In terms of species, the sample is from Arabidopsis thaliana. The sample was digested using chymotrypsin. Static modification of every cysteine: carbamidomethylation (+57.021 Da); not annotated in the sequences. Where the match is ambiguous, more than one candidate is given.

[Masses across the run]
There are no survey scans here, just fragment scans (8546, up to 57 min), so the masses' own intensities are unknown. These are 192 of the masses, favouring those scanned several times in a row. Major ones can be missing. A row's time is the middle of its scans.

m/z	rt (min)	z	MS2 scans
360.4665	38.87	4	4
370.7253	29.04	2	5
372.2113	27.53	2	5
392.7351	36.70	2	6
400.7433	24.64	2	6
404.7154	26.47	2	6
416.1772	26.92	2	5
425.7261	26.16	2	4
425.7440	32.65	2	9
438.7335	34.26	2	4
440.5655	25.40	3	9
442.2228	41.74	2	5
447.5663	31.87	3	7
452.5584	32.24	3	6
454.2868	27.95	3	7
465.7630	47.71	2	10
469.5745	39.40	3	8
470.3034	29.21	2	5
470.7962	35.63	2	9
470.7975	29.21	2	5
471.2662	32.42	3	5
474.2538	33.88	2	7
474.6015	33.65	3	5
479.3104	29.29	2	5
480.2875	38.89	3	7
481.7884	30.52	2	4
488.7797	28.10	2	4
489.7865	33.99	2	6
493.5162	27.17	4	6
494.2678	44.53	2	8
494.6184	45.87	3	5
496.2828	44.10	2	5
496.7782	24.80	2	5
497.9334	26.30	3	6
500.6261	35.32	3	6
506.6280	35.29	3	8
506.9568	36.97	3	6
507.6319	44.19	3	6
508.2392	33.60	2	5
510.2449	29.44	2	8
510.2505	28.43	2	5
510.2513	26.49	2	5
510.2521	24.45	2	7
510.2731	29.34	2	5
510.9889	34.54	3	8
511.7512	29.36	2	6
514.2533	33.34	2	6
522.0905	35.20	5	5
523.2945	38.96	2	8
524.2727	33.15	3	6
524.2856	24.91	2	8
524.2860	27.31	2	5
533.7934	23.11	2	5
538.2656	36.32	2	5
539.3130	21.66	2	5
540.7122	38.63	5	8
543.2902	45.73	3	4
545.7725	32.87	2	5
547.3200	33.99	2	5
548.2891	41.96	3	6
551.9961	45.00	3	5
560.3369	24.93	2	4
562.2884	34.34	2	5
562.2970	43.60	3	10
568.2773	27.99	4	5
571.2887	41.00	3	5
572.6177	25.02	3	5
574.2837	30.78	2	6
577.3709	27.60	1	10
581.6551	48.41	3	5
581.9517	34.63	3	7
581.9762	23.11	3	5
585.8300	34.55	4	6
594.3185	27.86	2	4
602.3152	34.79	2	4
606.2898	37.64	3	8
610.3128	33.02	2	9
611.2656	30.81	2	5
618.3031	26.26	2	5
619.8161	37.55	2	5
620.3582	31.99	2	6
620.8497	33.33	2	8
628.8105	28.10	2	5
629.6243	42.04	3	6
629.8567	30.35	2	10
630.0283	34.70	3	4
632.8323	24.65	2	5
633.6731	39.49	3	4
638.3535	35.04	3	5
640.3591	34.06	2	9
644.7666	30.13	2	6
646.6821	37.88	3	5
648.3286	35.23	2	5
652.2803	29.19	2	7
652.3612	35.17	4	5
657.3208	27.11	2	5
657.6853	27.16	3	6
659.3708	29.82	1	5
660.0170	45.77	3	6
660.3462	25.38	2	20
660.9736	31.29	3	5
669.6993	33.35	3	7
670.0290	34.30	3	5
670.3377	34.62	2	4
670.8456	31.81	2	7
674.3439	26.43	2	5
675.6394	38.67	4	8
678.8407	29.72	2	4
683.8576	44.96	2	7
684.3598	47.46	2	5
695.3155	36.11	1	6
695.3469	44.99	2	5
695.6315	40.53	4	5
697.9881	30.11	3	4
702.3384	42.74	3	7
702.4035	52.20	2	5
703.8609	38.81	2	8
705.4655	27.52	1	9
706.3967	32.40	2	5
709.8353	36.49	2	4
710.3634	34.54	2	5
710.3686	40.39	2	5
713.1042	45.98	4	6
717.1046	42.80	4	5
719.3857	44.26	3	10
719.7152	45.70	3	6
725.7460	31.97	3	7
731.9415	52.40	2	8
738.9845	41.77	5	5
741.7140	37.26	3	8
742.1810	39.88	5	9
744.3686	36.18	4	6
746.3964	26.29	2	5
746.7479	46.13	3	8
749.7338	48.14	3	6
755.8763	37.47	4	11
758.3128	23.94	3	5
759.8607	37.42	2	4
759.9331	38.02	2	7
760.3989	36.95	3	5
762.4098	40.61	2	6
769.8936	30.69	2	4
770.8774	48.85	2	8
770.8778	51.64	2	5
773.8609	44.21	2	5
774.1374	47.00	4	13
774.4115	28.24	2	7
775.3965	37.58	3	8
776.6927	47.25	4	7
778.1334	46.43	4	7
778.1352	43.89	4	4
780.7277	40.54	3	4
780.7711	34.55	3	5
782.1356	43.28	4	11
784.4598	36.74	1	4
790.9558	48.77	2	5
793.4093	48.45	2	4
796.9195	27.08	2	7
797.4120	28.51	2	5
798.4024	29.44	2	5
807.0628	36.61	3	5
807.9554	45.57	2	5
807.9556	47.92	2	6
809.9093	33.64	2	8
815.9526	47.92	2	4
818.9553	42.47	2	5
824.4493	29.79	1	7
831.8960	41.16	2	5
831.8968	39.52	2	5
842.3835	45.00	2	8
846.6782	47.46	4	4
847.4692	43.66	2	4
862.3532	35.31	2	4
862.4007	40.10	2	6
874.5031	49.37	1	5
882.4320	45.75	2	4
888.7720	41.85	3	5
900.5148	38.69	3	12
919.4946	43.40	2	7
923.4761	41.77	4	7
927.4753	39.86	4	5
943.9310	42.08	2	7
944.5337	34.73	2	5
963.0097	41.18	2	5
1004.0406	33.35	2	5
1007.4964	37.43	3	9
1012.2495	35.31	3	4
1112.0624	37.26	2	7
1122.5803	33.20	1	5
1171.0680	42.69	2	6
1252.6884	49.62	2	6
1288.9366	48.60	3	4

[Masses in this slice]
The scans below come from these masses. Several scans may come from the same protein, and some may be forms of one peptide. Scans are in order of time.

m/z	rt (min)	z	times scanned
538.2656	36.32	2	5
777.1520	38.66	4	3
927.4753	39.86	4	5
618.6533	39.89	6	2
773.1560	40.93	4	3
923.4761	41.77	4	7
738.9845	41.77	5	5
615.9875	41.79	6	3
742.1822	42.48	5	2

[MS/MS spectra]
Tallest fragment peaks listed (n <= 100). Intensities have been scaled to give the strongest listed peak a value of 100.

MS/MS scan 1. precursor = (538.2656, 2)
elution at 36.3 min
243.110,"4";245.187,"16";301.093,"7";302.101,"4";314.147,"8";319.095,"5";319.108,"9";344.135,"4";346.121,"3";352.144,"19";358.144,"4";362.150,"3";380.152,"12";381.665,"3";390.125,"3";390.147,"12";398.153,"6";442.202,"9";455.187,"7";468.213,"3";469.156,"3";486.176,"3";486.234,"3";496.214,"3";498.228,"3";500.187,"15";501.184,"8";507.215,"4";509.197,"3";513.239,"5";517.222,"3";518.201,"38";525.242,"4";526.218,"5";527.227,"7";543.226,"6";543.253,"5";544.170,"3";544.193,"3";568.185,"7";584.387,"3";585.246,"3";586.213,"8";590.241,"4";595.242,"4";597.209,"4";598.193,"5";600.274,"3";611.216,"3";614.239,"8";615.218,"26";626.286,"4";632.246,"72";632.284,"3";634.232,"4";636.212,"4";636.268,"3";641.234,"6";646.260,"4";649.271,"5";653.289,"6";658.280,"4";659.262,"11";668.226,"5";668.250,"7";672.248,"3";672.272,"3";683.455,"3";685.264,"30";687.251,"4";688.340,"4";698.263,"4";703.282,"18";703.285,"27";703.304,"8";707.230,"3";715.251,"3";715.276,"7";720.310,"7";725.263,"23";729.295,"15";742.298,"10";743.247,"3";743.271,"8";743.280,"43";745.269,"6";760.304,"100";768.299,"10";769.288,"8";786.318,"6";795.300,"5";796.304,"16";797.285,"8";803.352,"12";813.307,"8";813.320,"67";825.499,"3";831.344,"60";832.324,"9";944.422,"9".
Ranking: {"CGTAQNAGAIL": "99%"}
What each peak is: internal QN 243.110; y2 245.187; b3-18 301.093; internal AQN 314.147; b3 319.108; a4 362.150; b4 390.147; b5-18 500.187; b5-17 501.184; b5 518.201; b6-18 614.239; b6-17 615.218; b6 632.246; b7-18 685.264; b7 703.282; b8-18 742.298; b8-17 743.280; b8 760.304; a9 803.352; b9-18 813.320; b9 831.344; b10 944.422

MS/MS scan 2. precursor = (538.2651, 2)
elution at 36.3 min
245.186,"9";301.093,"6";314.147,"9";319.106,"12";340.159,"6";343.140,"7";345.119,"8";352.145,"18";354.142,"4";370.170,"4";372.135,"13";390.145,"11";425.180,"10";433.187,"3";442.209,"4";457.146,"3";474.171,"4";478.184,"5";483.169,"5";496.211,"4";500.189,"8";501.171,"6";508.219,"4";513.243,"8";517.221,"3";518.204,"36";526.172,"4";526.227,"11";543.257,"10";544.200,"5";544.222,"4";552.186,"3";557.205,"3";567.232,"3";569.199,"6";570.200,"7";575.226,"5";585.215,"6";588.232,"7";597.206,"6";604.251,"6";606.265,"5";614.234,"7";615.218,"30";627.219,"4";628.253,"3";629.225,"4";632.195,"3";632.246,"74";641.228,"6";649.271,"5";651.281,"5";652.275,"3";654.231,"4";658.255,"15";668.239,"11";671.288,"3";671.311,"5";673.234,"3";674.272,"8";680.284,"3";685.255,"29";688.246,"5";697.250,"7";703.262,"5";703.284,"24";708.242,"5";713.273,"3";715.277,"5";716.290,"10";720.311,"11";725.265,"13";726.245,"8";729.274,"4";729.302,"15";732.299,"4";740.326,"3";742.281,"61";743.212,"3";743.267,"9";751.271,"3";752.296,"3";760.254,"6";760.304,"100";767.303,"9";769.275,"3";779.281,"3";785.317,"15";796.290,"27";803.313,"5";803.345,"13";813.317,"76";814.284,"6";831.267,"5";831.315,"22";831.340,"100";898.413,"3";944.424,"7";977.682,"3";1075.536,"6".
Same precursor as scan 1 and at about the same time. Recurring here: scan 1's b4, b5, b6, b7, b8, b9, b10 and y2.
Ranking: {"CGTAQNAGAIL": "99%"}
What each peak is: y2 245.186; b3-18 301.093; internal AQN 314.147; b3 319.106; b4-18 372.135; b4 390.145; b5-18 500.189; b5 518.204; a6 604.251; b6-18 614.234; b6-17 615.218; b6 632.246; b7 703.284; b8 760.304; a9 803.345; b9 831.340; b10 944.424

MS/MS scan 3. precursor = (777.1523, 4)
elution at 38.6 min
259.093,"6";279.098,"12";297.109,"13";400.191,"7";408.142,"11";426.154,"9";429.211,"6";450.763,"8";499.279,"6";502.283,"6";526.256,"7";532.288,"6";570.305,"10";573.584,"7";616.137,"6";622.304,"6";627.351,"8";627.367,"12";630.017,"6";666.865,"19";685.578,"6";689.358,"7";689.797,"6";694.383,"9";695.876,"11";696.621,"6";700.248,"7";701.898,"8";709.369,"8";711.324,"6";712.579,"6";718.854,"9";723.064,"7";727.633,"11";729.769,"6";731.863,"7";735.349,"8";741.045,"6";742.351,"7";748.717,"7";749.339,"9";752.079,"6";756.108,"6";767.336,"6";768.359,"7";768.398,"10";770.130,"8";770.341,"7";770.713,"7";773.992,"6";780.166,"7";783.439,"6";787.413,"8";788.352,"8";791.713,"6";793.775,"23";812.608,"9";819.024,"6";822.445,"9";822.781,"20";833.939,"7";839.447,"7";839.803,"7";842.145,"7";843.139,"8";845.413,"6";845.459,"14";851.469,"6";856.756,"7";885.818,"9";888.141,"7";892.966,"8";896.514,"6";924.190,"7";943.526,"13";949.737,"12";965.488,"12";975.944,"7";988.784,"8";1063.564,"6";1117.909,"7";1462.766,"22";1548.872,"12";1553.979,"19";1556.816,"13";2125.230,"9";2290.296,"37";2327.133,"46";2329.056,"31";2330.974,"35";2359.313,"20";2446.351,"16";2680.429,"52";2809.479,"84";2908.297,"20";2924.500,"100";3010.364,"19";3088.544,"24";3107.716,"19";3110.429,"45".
Ranking: {"VIGRDM(ox)VIYPKLIHPHPPPISSSEEDY": "90%"}
What each peak is: y2-18 279.098; y2 297.109; y3-18 408.142; y3 426.154; b9^2 532.288; b7 787.413; b16^2 943.526; b9 1063.564; b26^2 1462.766; b20 2290.296; b21-18 2359.313; b22-18 2446.351; b24 2680.429; b25 2809.479; b26 2924.500

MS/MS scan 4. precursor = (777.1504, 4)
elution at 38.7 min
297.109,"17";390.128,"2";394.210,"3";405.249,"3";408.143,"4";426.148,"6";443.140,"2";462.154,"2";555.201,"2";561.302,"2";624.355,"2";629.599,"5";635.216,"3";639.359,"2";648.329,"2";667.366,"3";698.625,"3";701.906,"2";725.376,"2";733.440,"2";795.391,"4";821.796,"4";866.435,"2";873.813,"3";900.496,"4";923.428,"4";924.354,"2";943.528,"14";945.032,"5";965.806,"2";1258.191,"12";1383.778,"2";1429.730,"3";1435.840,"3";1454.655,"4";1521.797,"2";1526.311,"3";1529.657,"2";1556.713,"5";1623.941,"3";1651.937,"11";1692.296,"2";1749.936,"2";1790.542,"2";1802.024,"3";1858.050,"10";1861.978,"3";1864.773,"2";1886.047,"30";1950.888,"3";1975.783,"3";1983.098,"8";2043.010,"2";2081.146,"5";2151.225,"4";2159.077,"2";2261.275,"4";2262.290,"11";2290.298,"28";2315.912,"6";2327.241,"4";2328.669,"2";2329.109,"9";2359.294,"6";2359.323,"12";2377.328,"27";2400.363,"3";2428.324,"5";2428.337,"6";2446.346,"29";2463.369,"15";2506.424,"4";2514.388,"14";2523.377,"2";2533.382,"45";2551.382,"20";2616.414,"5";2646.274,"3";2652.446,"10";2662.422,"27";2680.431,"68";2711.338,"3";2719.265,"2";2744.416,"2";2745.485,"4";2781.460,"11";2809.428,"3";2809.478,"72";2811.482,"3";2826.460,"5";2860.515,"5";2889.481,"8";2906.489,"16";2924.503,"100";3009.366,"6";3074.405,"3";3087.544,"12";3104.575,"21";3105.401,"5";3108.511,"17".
Same precursor as scan 3 and at about the same time. Recurring here: that scan's b16^2, b20, b24, b25, b26, y2 and y3.
Ranking: {"VIGRDM(ox)VIYPKLIHPHPPPISSSEEDY": "90%"}
What each peak is: y2 297.109; b7^2 394.210; internal PPPI 405.249; y3-18 408.143; y3 426.148; y4 555.201; internal PHPPPI 639.359; b8 900.496; b16^2 943.528; b12-18 1383.778; y13 1454.655; a14 1623.941; b14 1651.937; a16 1858.050; b16 1886.047; b17 1983.098; y18 2043.010; a20 2262.290; b20 2290.298; b21-18 2359.323; b21 2377.328; b22-64 2400.363; b22-18 2446.346; a23 2523.377; b23-18 2533.382; b23 2551.382; a24 2652.446; b24-18 2662.422; b24 2680.431; b25-64 2745.485; b25 2809.478; b26-64 2860.515; b26-18 2906.489; b26 2924.503

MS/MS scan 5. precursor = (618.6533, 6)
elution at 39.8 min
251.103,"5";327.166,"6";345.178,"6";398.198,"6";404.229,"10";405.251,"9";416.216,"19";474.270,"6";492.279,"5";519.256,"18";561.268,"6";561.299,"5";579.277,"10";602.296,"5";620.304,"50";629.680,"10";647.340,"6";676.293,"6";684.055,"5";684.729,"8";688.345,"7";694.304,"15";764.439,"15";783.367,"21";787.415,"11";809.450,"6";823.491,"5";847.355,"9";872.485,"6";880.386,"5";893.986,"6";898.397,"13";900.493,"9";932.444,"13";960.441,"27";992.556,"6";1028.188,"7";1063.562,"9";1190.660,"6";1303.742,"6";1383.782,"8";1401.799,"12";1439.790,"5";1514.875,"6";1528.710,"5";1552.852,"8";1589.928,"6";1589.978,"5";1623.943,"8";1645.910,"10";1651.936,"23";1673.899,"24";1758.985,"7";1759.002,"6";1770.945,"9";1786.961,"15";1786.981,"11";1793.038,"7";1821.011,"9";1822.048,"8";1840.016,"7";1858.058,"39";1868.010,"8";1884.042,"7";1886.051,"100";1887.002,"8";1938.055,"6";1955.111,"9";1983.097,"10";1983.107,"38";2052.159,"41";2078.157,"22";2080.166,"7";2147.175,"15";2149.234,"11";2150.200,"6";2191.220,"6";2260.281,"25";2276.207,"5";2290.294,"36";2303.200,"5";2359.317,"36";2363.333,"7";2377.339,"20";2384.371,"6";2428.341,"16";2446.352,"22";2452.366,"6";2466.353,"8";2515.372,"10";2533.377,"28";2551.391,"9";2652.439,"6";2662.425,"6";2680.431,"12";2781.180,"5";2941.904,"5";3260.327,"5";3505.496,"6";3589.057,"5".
Relative to scan 3, this peptide measures about 601.30 Da heavier. Recurring here: scan 3's b7, b9, b20 and b24. Moved by the same mass: scan 3's y2 to 898.397 (y7 here).
Ranking: {"VIGRDM(ox)VIYPKLIHPHPPPISSSEEDYTDKAW": "99%"}
What each peak is: internal TDK-18 327.166; internal TDK 345.178; y3 404.229; internal PPPI 405.251; internal TDKA 416.216; internal PPPIS 492.279; y4 519.256; y5-18 602.296; y5 620.304; b6 688.345; y6 783.367; b7 787.415; y7-18 880.386; y7 898.397; b8 900.493; b9 1063.562; b12-18 1383.782; b12 1401.799; b13 1514.875; a14 1623.943; b14 1651.936; b16-64 1822.048; a16 1858.058; b16 1886.051; a17 1955.111; b17 1983.097; a18 2052.159; b18 2080.166; b20 2290.294; b21-18 2359.317; b21 2377.339; b22-18 2446.352; b23-18 2533.377; b23 2551.391; a24 2652.439; b24-18 2662.425; b24 2680.431

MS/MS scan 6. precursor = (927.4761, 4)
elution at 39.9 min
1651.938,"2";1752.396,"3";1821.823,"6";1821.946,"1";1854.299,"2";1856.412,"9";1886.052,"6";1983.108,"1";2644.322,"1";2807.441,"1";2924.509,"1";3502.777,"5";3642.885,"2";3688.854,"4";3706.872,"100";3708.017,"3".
Same neutral mass as scan 5, at another charge and at about the same time. Shared peaks include that scan's b14, b16 and b17.
Ranking: {"VIGRDM(ox)VIYPKLIHPHPPPISSSEEDYTDKAW": "60%", "other": "40%"}
What each peak is: b14 1651.938; y16 1821.823; b16 1886.052; b17 1983.108; y23 2644.322; b26 2924.509; b31 3502.777; precursor 3706.872

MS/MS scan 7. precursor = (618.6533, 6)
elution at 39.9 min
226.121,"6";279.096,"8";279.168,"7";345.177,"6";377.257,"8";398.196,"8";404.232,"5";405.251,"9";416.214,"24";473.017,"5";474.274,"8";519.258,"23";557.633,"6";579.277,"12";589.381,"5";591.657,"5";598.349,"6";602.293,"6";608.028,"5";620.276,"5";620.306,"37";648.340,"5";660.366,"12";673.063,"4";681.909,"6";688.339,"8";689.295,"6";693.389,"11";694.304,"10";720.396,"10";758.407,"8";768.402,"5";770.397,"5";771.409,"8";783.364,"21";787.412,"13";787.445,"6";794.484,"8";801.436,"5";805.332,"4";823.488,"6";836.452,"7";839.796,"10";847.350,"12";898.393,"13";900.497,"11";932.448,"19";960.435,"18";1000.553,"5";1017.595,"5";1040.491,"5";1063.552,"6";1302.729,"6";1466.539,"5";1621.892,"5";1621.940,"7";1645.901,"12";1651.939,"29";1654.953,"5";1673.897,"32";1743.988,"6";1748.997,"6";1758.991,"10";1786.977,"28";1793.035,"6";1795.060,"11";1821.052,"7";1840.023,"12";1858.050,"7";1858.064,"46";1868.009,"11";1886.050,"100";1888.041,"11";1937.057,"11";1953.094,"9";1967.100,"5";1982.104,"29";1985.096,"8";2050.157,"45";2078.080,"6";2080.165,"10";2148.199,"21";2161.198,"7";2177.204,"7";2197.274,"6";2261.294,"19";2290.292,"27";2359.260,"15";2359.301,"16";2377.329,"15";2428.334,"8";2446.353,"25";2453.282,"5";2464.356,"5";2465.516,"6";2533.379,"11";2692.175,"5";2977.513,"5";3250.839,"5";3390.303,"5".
Same precursor as scan 5 and at about the same time. Recurring here: that scan's b18, b20, b21, y3, y4, y5, y6 and y7.
Ranking: {"VIGRDM(ox)VIYPKLIHPHPPPISSSEEDYTDKAW": "99%"}
What each peak is: internal TDK 345.177; y3 404.232; internal PPPI 405.251; internal TDKA 416.214; y4 519.258; internal PKLIH 589.381; y5-18 602.293; y5 620.306; b6 688.339; b7-17 770.397; y6 783.364; b7 787.412; y7 898.393; b8 900.497; b9 1063.552; b14 1651.939; b15 1748.997; a16 1858.050; b16 1886.050; b18 2080.165; b19 2177.204; b20 2290.292; b21-18 2359.301; b21 2377.329; b22-18 2446.353; b22 2464.356; b23-18 2533.379

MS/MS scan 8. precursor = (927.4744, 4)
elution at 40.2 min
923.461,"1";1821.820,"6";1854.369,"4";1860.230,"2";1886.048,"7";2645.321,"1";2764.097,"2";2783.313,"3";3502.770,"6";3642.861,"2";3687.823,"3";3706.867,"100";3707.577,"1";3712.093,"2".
Ranking: {"VIGRDM(ox)VIYPKLIHPHPPPISSSEEDYTDKAW": "60%", "other": "40%"}
What each peak is: y16 1821.820; b16 1886.048; b31 3502.770; precursor 3706.867

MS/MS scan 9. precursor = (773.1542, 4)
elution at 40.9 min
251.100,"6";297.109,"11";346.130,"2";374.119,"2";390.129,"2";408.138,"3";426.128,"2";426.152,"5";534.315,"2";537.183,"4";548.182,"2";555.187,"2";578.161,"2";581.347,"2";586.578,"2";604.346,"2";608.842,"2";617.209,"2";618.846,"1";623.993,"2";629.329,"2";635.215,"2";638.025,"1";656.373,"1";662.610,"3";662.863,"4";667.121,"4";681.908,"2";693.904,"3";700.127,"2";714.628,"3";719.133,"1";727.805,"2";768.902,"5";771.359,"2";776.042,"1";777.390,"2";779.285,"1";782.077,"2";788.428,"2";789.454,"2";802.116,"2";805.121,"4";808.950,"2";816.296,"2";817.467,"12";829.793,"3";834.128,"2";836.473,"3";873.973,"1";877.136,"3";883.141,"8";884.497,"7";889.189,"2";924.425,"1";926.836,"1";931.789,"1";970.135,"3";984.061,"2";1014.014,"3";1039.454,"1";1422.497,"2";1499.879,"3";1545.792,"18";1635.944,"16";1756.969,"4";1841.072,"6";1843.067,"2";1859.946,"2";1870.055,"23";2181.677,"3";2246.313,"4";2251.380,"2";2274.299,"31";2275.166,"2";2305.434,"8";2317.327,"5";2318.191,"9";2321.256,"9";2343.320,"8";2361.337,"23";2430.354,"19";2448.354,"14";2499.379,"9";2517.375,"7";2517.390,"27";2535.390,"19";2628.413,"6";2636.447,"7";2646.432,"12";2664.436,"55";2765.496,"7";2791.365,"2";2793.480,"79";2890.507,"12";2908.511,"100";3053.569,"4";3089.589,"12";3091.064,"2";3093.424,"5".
Compared with scan 4, the neutral mass is about 15.98 Da lighter. The peaks in common include scan 4's y2, y3 and y4. Moved by the same mass: scan 4's b8 to 884.497, b14 to 1635.944, b16 to 1870.055, b20 to 2274.299, b21 to 2361.337.
Ranking: {"VIGRDMVIYPKLIHPHPPPISSSEEDY": "90%"}
What each peak is: y2 297.109; internal EED 374.119; y3-18 408.138; y3 426.152; y4-18 537.183; y4 555.187; b17^3 656.373; precursor-17^4 768.902; y7 816.296; b8 884.497; b17^2 984.061; b14 1635.944; b16 1870.055; a20 2246.313; b20 2274.299; b21-18 2343.320; b21 2361.337; b22-18 2430.354; b22 2448.354; b23-18 2517.375; b23 2535.390; a24 2636.447; b24-18 2646.432; b24 2664.436; a25 2765.496; b25 2793.480; b26-18 2890.507; b26 2908.511; precursor 3089.589

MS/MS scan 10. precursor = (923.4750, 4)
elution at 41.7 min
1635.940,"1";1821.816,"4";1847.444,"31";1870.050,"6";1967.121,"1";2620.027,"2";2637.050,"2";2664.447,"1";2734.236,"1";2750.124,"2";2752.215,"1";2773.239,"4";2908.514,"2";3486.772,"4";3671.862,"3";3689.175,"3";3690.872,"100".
Against scan 5, this peptide measures about 16.01 Da lighter. Moved by the same mass: scan 5's b14 to 1635.940, b16 to 1870.050, b17 to 1967.121, b24 to 2664.447.
Ranking: {"VIGRDMVIYPKLIHPHPPPISSSEEDYTDKAW": "60%", "other": "40%"}
What each peak is: b14 1635.940; y16 1821.816; b16 1870.050; b17 1967.121; b24 2664.447; b26 2908.514; b31 3486.772; precursor 3690.872

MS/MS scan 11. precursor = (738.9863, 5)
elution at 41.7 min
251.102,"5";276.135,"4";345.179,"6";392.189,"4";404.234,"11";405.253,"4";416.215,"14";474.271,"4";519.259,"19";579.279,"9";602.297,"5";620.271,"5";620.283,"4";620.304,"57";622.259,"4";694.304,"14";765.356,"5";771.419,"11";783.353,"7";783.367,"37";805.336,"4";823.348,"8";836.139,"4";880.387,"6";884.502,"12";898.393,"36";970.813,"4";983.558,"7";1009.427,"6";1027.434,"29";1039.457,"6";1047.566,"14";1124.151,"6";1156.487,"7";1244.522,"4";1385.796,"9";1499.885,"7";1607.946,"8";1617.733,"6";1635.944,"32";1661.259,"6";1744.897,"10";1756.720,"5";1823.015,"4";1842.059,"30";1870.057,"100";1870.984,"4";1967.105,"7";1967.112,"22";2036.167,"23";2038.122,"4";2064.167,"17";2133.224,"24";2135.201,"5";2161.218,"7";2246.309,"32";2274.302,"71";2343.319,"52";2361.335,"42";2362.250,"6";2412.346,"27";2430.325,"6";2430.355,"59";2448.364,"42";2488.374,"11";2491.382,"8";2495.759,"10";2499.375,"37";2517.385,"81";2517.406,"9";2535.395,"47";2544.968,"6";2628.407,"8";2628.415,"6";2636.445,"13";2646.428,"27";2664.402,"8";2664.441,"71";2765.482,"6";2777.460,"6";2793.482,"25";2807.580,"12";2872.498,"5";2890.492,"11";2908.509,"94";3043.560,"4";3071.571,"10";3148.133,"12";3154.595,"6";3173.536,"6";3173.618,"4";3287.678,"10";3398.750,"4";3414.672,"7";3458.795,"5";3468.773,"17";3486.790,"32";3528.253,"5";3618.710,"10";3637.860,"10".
Against scan 5, this peptide measures about 15.98 Da lighter. The peaks in common include that scan's y3, y4, y5, y6 and y7. Moved by the same mass: that scan's b7 to 771.419, b8 to 884.502, b9 to 1047.566, b12 to 1385.796, b14 to 1635.944.
Ranking: {"VIGRDMVIYPKLIHPHPPPISSSEEDYTDKAW": "90%"}
What each peak is: y2 276.135; internal TDK 345.179; y6^2 392.189; y3 404.234; internal PPPI 405.253; internal TDKA 416.215; y4 519.259; y5-18 602.297; y5 620.304; y10^2 622.259; y6-18 765.356; b7 771.419; y6 783.367; y7-18 880.387; b8 884.502; y7 898.393; y8-18 1009.427; y8 1027.434; b9 1047.566; y9 1156.487; b12 1385.796; a14 1607.946; b14 1635.944; a16 1842.059; b16 1870.057; b17 1967.105; a18 2036.167; b18 2064.167; a19 2133.224; b19 2161.218; a20 2246.309; b20 2274.302; b21-18 2343.319; b21 2361.335; b22-18 2430.355; b22 2448.364; b23-18 2517.385; b23 2535.395; a24 2636.445; b24-18 2646.428; b24 2664.441; a25 2765.482; b25 2793.482; b26-18 2890.492; b26 2908.509; a27 3043.560; b27 3071.571; b28-18 3154.595; b29 3287.678; b30-17 3398.750; a31 3458.795; b31-18 3468.773; b31 3486.790

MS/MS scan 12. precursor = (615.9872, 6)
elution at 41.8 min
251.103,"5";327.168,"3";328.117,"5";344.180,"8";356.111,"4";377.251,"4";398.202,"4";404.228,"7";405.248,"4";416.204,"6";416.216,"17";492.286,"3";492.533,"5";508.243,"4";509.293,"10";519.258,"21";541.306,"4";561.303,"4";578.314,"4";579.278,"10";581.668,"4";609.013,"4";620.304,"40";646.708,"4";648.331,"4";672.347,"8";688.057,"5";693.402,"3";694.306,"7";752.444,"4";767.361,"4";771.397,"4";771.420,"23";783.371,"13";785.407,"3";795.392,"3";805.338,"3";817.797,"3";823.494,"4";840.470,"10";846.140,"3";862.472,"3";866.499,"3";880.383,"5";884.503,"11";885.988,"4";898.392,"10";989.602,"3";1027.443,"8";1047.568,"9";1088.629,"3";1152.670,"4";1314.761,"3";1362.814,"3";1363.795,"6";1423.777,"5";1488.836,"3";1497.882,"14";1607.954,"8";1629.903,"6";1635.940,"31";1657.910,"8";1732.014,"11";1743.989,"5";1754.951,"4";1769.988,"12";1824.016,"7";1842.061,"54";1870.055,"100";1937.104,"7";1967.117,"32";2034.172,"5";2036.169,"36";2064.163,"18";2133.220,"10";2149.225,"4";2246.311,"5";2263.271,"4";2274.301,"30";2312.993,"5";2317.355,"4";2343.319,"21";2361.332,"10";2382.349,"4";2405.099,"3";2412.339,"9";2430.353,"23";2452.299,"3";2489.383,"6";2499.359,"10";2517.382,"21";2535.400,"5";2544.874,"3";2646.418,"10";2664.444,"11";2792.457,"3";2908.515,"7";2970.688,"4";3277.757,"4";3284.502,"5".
The same neutral mass as scan 11, at another charge and at about the same time. Recurring here: scan 11's b24, b26, y3, y4, y5, y6, y7 and y8.
Ranking: {"VIGRDMVIYPKLIHPHPPPISSSEEDYTDKAW": "99%"}
What each peak is: y3 404.228; internal PPPI 405.248; internal TDKA 416.216; internal PPPIS 492.286; internal YTDK 508.243; y4 519.258; b5 541.306; y5 620.304; b6 672.347; b12^2 693.402; b7 771.420; y6 783.371; b8-18 866.499; y7-18 880.383; b8 884.503; y7 898.392; y8 1027.443; b9 1047.568; a14 1607.954; b14 1635.940; a16 1842.061; b16 1870.055; b17 1967.117; a18 2036.169; b18 2064.163; a20 2246.311; b20 2274.301; b21-18 2343.319; b21 2361.332; b22-18 2430.353; b23-18 2517.382; b23 2535.400; b24-18 2646.418; b24 2664.444; b26 2908.515

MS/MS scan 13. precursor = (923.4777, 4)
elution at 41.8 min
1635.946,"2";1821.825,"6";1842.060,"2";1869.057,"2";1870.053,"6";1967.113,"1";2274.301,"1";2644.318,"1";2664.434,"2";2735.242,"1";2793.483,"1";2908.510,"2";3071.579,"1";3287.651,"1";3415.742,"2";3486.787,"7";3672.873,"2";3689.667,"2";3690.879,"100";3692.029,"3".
The same neutral mass as scan 12, at another charge and at about the same time. The peaks in common include that scan's b14, b16, b17, b20, b24 and b26.
Ranking: {"VIGRDMVIYPKLIHPHPPPISSSEEDYTDKAW": "90%"}
What each peak is: b14 1635.946; y16 1821.825; a16 1842.060; b16 1870.053; b17 1967.113; b20 2274.301; y23 2644.318; b24 2664.434; b25 2793.483; b26 2908.510; b27 3071.579; b29 3287.651; b30 3415.742; b31 3486.787; precursor 3690.879

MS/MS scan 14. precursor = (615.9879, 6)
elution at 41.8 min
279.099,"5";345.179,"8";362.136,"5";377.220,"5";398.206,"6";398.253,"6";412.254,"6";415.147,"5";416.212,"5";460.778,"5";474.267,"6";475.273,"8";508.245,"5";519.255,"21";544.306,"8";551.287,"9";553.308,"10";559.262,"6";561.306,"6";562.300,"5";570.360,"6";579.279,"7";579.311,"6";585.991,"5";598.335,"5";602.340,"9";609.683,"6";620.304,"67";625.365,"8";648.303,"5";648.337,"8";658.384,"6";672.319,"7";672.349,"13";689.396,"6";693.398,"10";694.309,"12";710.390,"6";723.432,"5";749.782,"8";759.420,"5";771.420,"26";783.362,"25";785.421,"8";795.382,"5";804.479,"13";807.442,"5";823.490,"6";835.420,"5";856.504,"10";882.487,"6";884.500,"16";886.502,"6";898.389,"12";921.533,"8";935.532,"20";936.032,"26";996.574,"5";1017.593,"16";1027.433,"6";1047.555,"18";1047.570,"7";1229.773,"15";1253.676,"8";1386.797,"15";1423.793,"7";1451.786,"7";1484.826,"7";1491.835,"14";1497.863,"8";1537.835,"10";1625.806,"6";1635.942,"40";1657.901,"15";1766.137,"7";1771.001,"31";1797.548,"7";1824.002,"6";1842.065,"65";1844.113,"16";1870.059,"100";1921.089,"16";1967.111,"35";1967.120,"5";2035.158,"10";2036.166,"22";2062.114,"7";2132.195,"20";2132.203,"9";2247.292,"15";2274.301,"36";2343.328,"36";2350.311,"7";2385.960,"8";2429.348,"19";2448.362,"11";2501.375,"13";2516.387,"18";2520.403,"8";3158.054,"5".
Same neutral mass as scan 13, at another charge and at about the same time. Recurring here: scan 13's b14, b16, b17 and b20.
Ranking: {"VIGRDMVIYPKLIHPHPPPISSSEEDYTDKAW": "90%"}
What each peak is: internal TDK 345.179; internal TDKA 416.212; y4 519.255; internal PPPISS 579.311; y5 620.304; b6 672.349; b12^2 693.398; b7 771.420; y6 783.362; a8 856.504; b8 884.500; y7 898.389; b16^2 935.532; b16^2 M+1 936.032; y8 1027.433; b9 1047.570; b14 1635.942; a16 1842.065; b16 1870.059; b17 1967.111; b20 2274.301; b21-18 2343.328; b22 2448.362

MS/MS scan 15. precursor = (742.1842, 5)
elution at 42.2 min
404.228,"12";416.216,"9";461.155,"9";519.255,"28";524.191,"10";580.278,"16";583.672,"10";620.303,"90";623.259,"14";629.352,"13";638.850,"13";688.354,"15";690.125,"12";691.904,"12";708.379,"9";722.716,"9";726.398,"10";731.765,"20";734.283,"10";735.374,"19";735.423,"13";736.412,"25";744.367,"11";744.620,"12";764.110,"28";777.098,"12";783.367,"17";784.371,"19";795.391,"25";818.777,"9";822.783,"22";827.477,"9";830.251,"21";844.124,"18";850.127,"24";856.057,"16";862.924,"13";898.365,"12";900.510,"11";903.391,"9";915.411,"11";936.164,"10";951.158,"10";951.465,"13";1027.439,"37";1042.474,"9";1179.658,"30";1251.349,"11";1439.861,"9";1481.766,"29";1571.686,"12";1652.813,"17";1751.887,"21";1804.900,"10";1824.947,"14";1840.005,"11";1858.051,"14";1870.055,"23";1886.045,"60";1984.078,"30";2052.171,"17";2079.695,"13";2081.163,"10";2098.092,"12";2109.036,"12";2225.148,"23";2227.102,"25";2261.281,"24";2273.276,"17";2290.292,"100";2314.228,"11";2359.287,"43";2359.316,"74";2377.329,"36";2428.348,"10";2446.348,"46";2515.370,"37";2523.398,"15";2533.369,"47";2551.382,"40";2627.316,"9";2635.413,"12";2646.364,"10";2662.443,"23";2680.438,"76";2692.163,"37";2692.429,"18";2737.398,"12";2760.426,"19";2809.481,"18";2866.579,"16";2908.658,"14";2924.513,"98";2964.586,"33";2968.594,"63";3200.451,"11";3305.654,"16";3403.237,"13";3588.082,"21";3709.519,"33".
Same neutral mass as scan 5, at another charge, but 2 min later. Shared peaks include scan 5's b20, b21, b23, b24, y3, y4, y5 and y6.
Ranking: {"VIGRDM(ox)VIYPKLIHPHPPPISSSEEDYTDKAW": "90%"}
What each peak is: y3 404.228; internal TDKA 416.216; internal SEED 461.155; y4 519.255; b15^3 583.672; y5 620.303; b16^3 629.352; b6 688.354; b19^3 726.398; b20^3 764.110; y6 783.367; b8 900.510; y8 1027.439; b31^2 1751.887; a16 1858.051; b16 1886.045; b20-17 2273.276; b20 2290.292; b21-18 2359.316; b21 2377.329; b22-18 2446.348; a23 2523.398; b23-18 2533.369; b23 2551.382; y23-17 2627.316; b24-18 2662.443; b24 2680.438; b25 2809.481; b26 2924.513

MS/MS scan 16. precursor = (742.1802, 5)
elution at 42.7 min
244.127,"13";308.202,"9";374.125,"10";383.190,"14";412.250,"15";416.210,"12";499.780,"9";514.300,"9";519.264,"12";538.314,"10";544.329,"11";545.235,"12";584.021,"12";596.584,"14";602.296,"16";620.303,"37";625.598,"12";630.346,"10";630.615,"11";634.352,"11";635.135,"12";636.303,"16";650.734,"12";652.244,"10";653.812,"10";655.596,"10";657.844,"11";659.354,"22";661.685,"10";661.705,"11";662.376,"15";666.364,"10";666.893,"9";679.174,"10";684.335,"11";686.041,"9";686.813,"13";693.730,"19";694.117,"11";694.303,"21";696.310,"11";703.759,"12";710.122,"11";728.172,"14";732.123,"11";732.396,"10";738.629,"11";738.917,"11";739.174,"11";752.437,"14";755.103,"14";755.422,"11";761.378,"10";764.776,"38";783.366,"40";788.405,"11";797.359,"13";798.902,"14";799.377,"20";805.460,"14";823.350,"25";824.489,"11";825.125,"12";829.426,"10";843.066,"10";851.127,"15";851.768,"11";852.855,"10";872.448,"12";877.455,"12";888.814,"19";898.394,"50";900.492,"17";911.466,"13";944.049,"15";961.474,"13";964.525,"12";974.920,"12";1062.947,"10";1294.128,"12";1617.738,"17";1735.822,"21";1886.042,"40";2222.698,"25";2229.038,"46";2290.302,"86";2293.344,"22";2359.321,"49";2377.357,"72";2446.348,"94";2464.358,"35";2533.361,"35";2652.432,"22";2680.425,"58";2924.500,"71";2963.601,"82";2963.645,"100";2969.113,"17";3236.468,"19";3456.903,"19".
Same neutral mass as scan 5, in a different charge state, but 3 min later. Recurring here: scan 5's b8, b16, b20, b24, y5, y6 and y7.
Ranking: {"VIGRDM(ox)VIYPKLIHPHPPPISSSEEDYTDKAW": "90%"}
What each peak is: y5-18 602.296; y5 620.303; b17^3 661.705; y6 783.366; b23^3 851.127; y7 898.394; b8 900.492; b16 1886.042; b20 2290.302; b21-18 2359.321; b22-18 2446.348; b22 2464.358; b23-18 2533.361; a24 2652.432; b24 2680.425; b26 2924.500

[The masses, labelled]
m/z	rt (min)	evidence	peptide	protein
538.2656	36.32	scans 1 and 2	CGTAQNAGAIL	BSU1
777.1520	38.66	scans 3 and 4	VIGRDM(ox)VIYPKLIHPHPPPISSSEEDY	BSU1
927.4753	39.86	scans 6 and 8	VIGRDM(ox)VIYPKLIHPHPPPISSSEEDYTDKAW (uncertain)	BSU1, if the peptide is right
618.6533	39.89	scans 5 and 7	VIGRDM(ox)VIYPKLIHPHPPPISSSEEDYTDKAW	BSU1
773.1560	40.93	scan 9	VIGRDMVIYPKLIHPHPPPISSSEEDY	BSU1
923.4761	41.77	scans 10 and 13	VIGRDMVIYPKLIHPHPPPISSSEEDYTDKAW	BSU1
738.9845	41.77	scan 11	VIGRDMVIYPKLIHPHPPPISSSEEDYTDKAW	BSU1
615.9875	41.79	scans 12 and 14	VIGRDMVIYPKLIHPHPPPISSSEEDYTDKAW	BSU1
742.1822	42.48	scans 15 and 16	VIGRDM(ox)VIYPKLIHPHPPPISSSEEDYTDKAW	BSU1

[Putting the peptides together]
- Scans 1, 2, 3, 4, 5, 7, 9, 11, 12, 13, 14, 15 and 16: 3 peptides of Serine/threonine-protein phosphatase BSU1 (BSU1, Q9LR78). These scans cover residues 732-774 of its 793 residues. Scans 6, 8 and 10 may belong here too.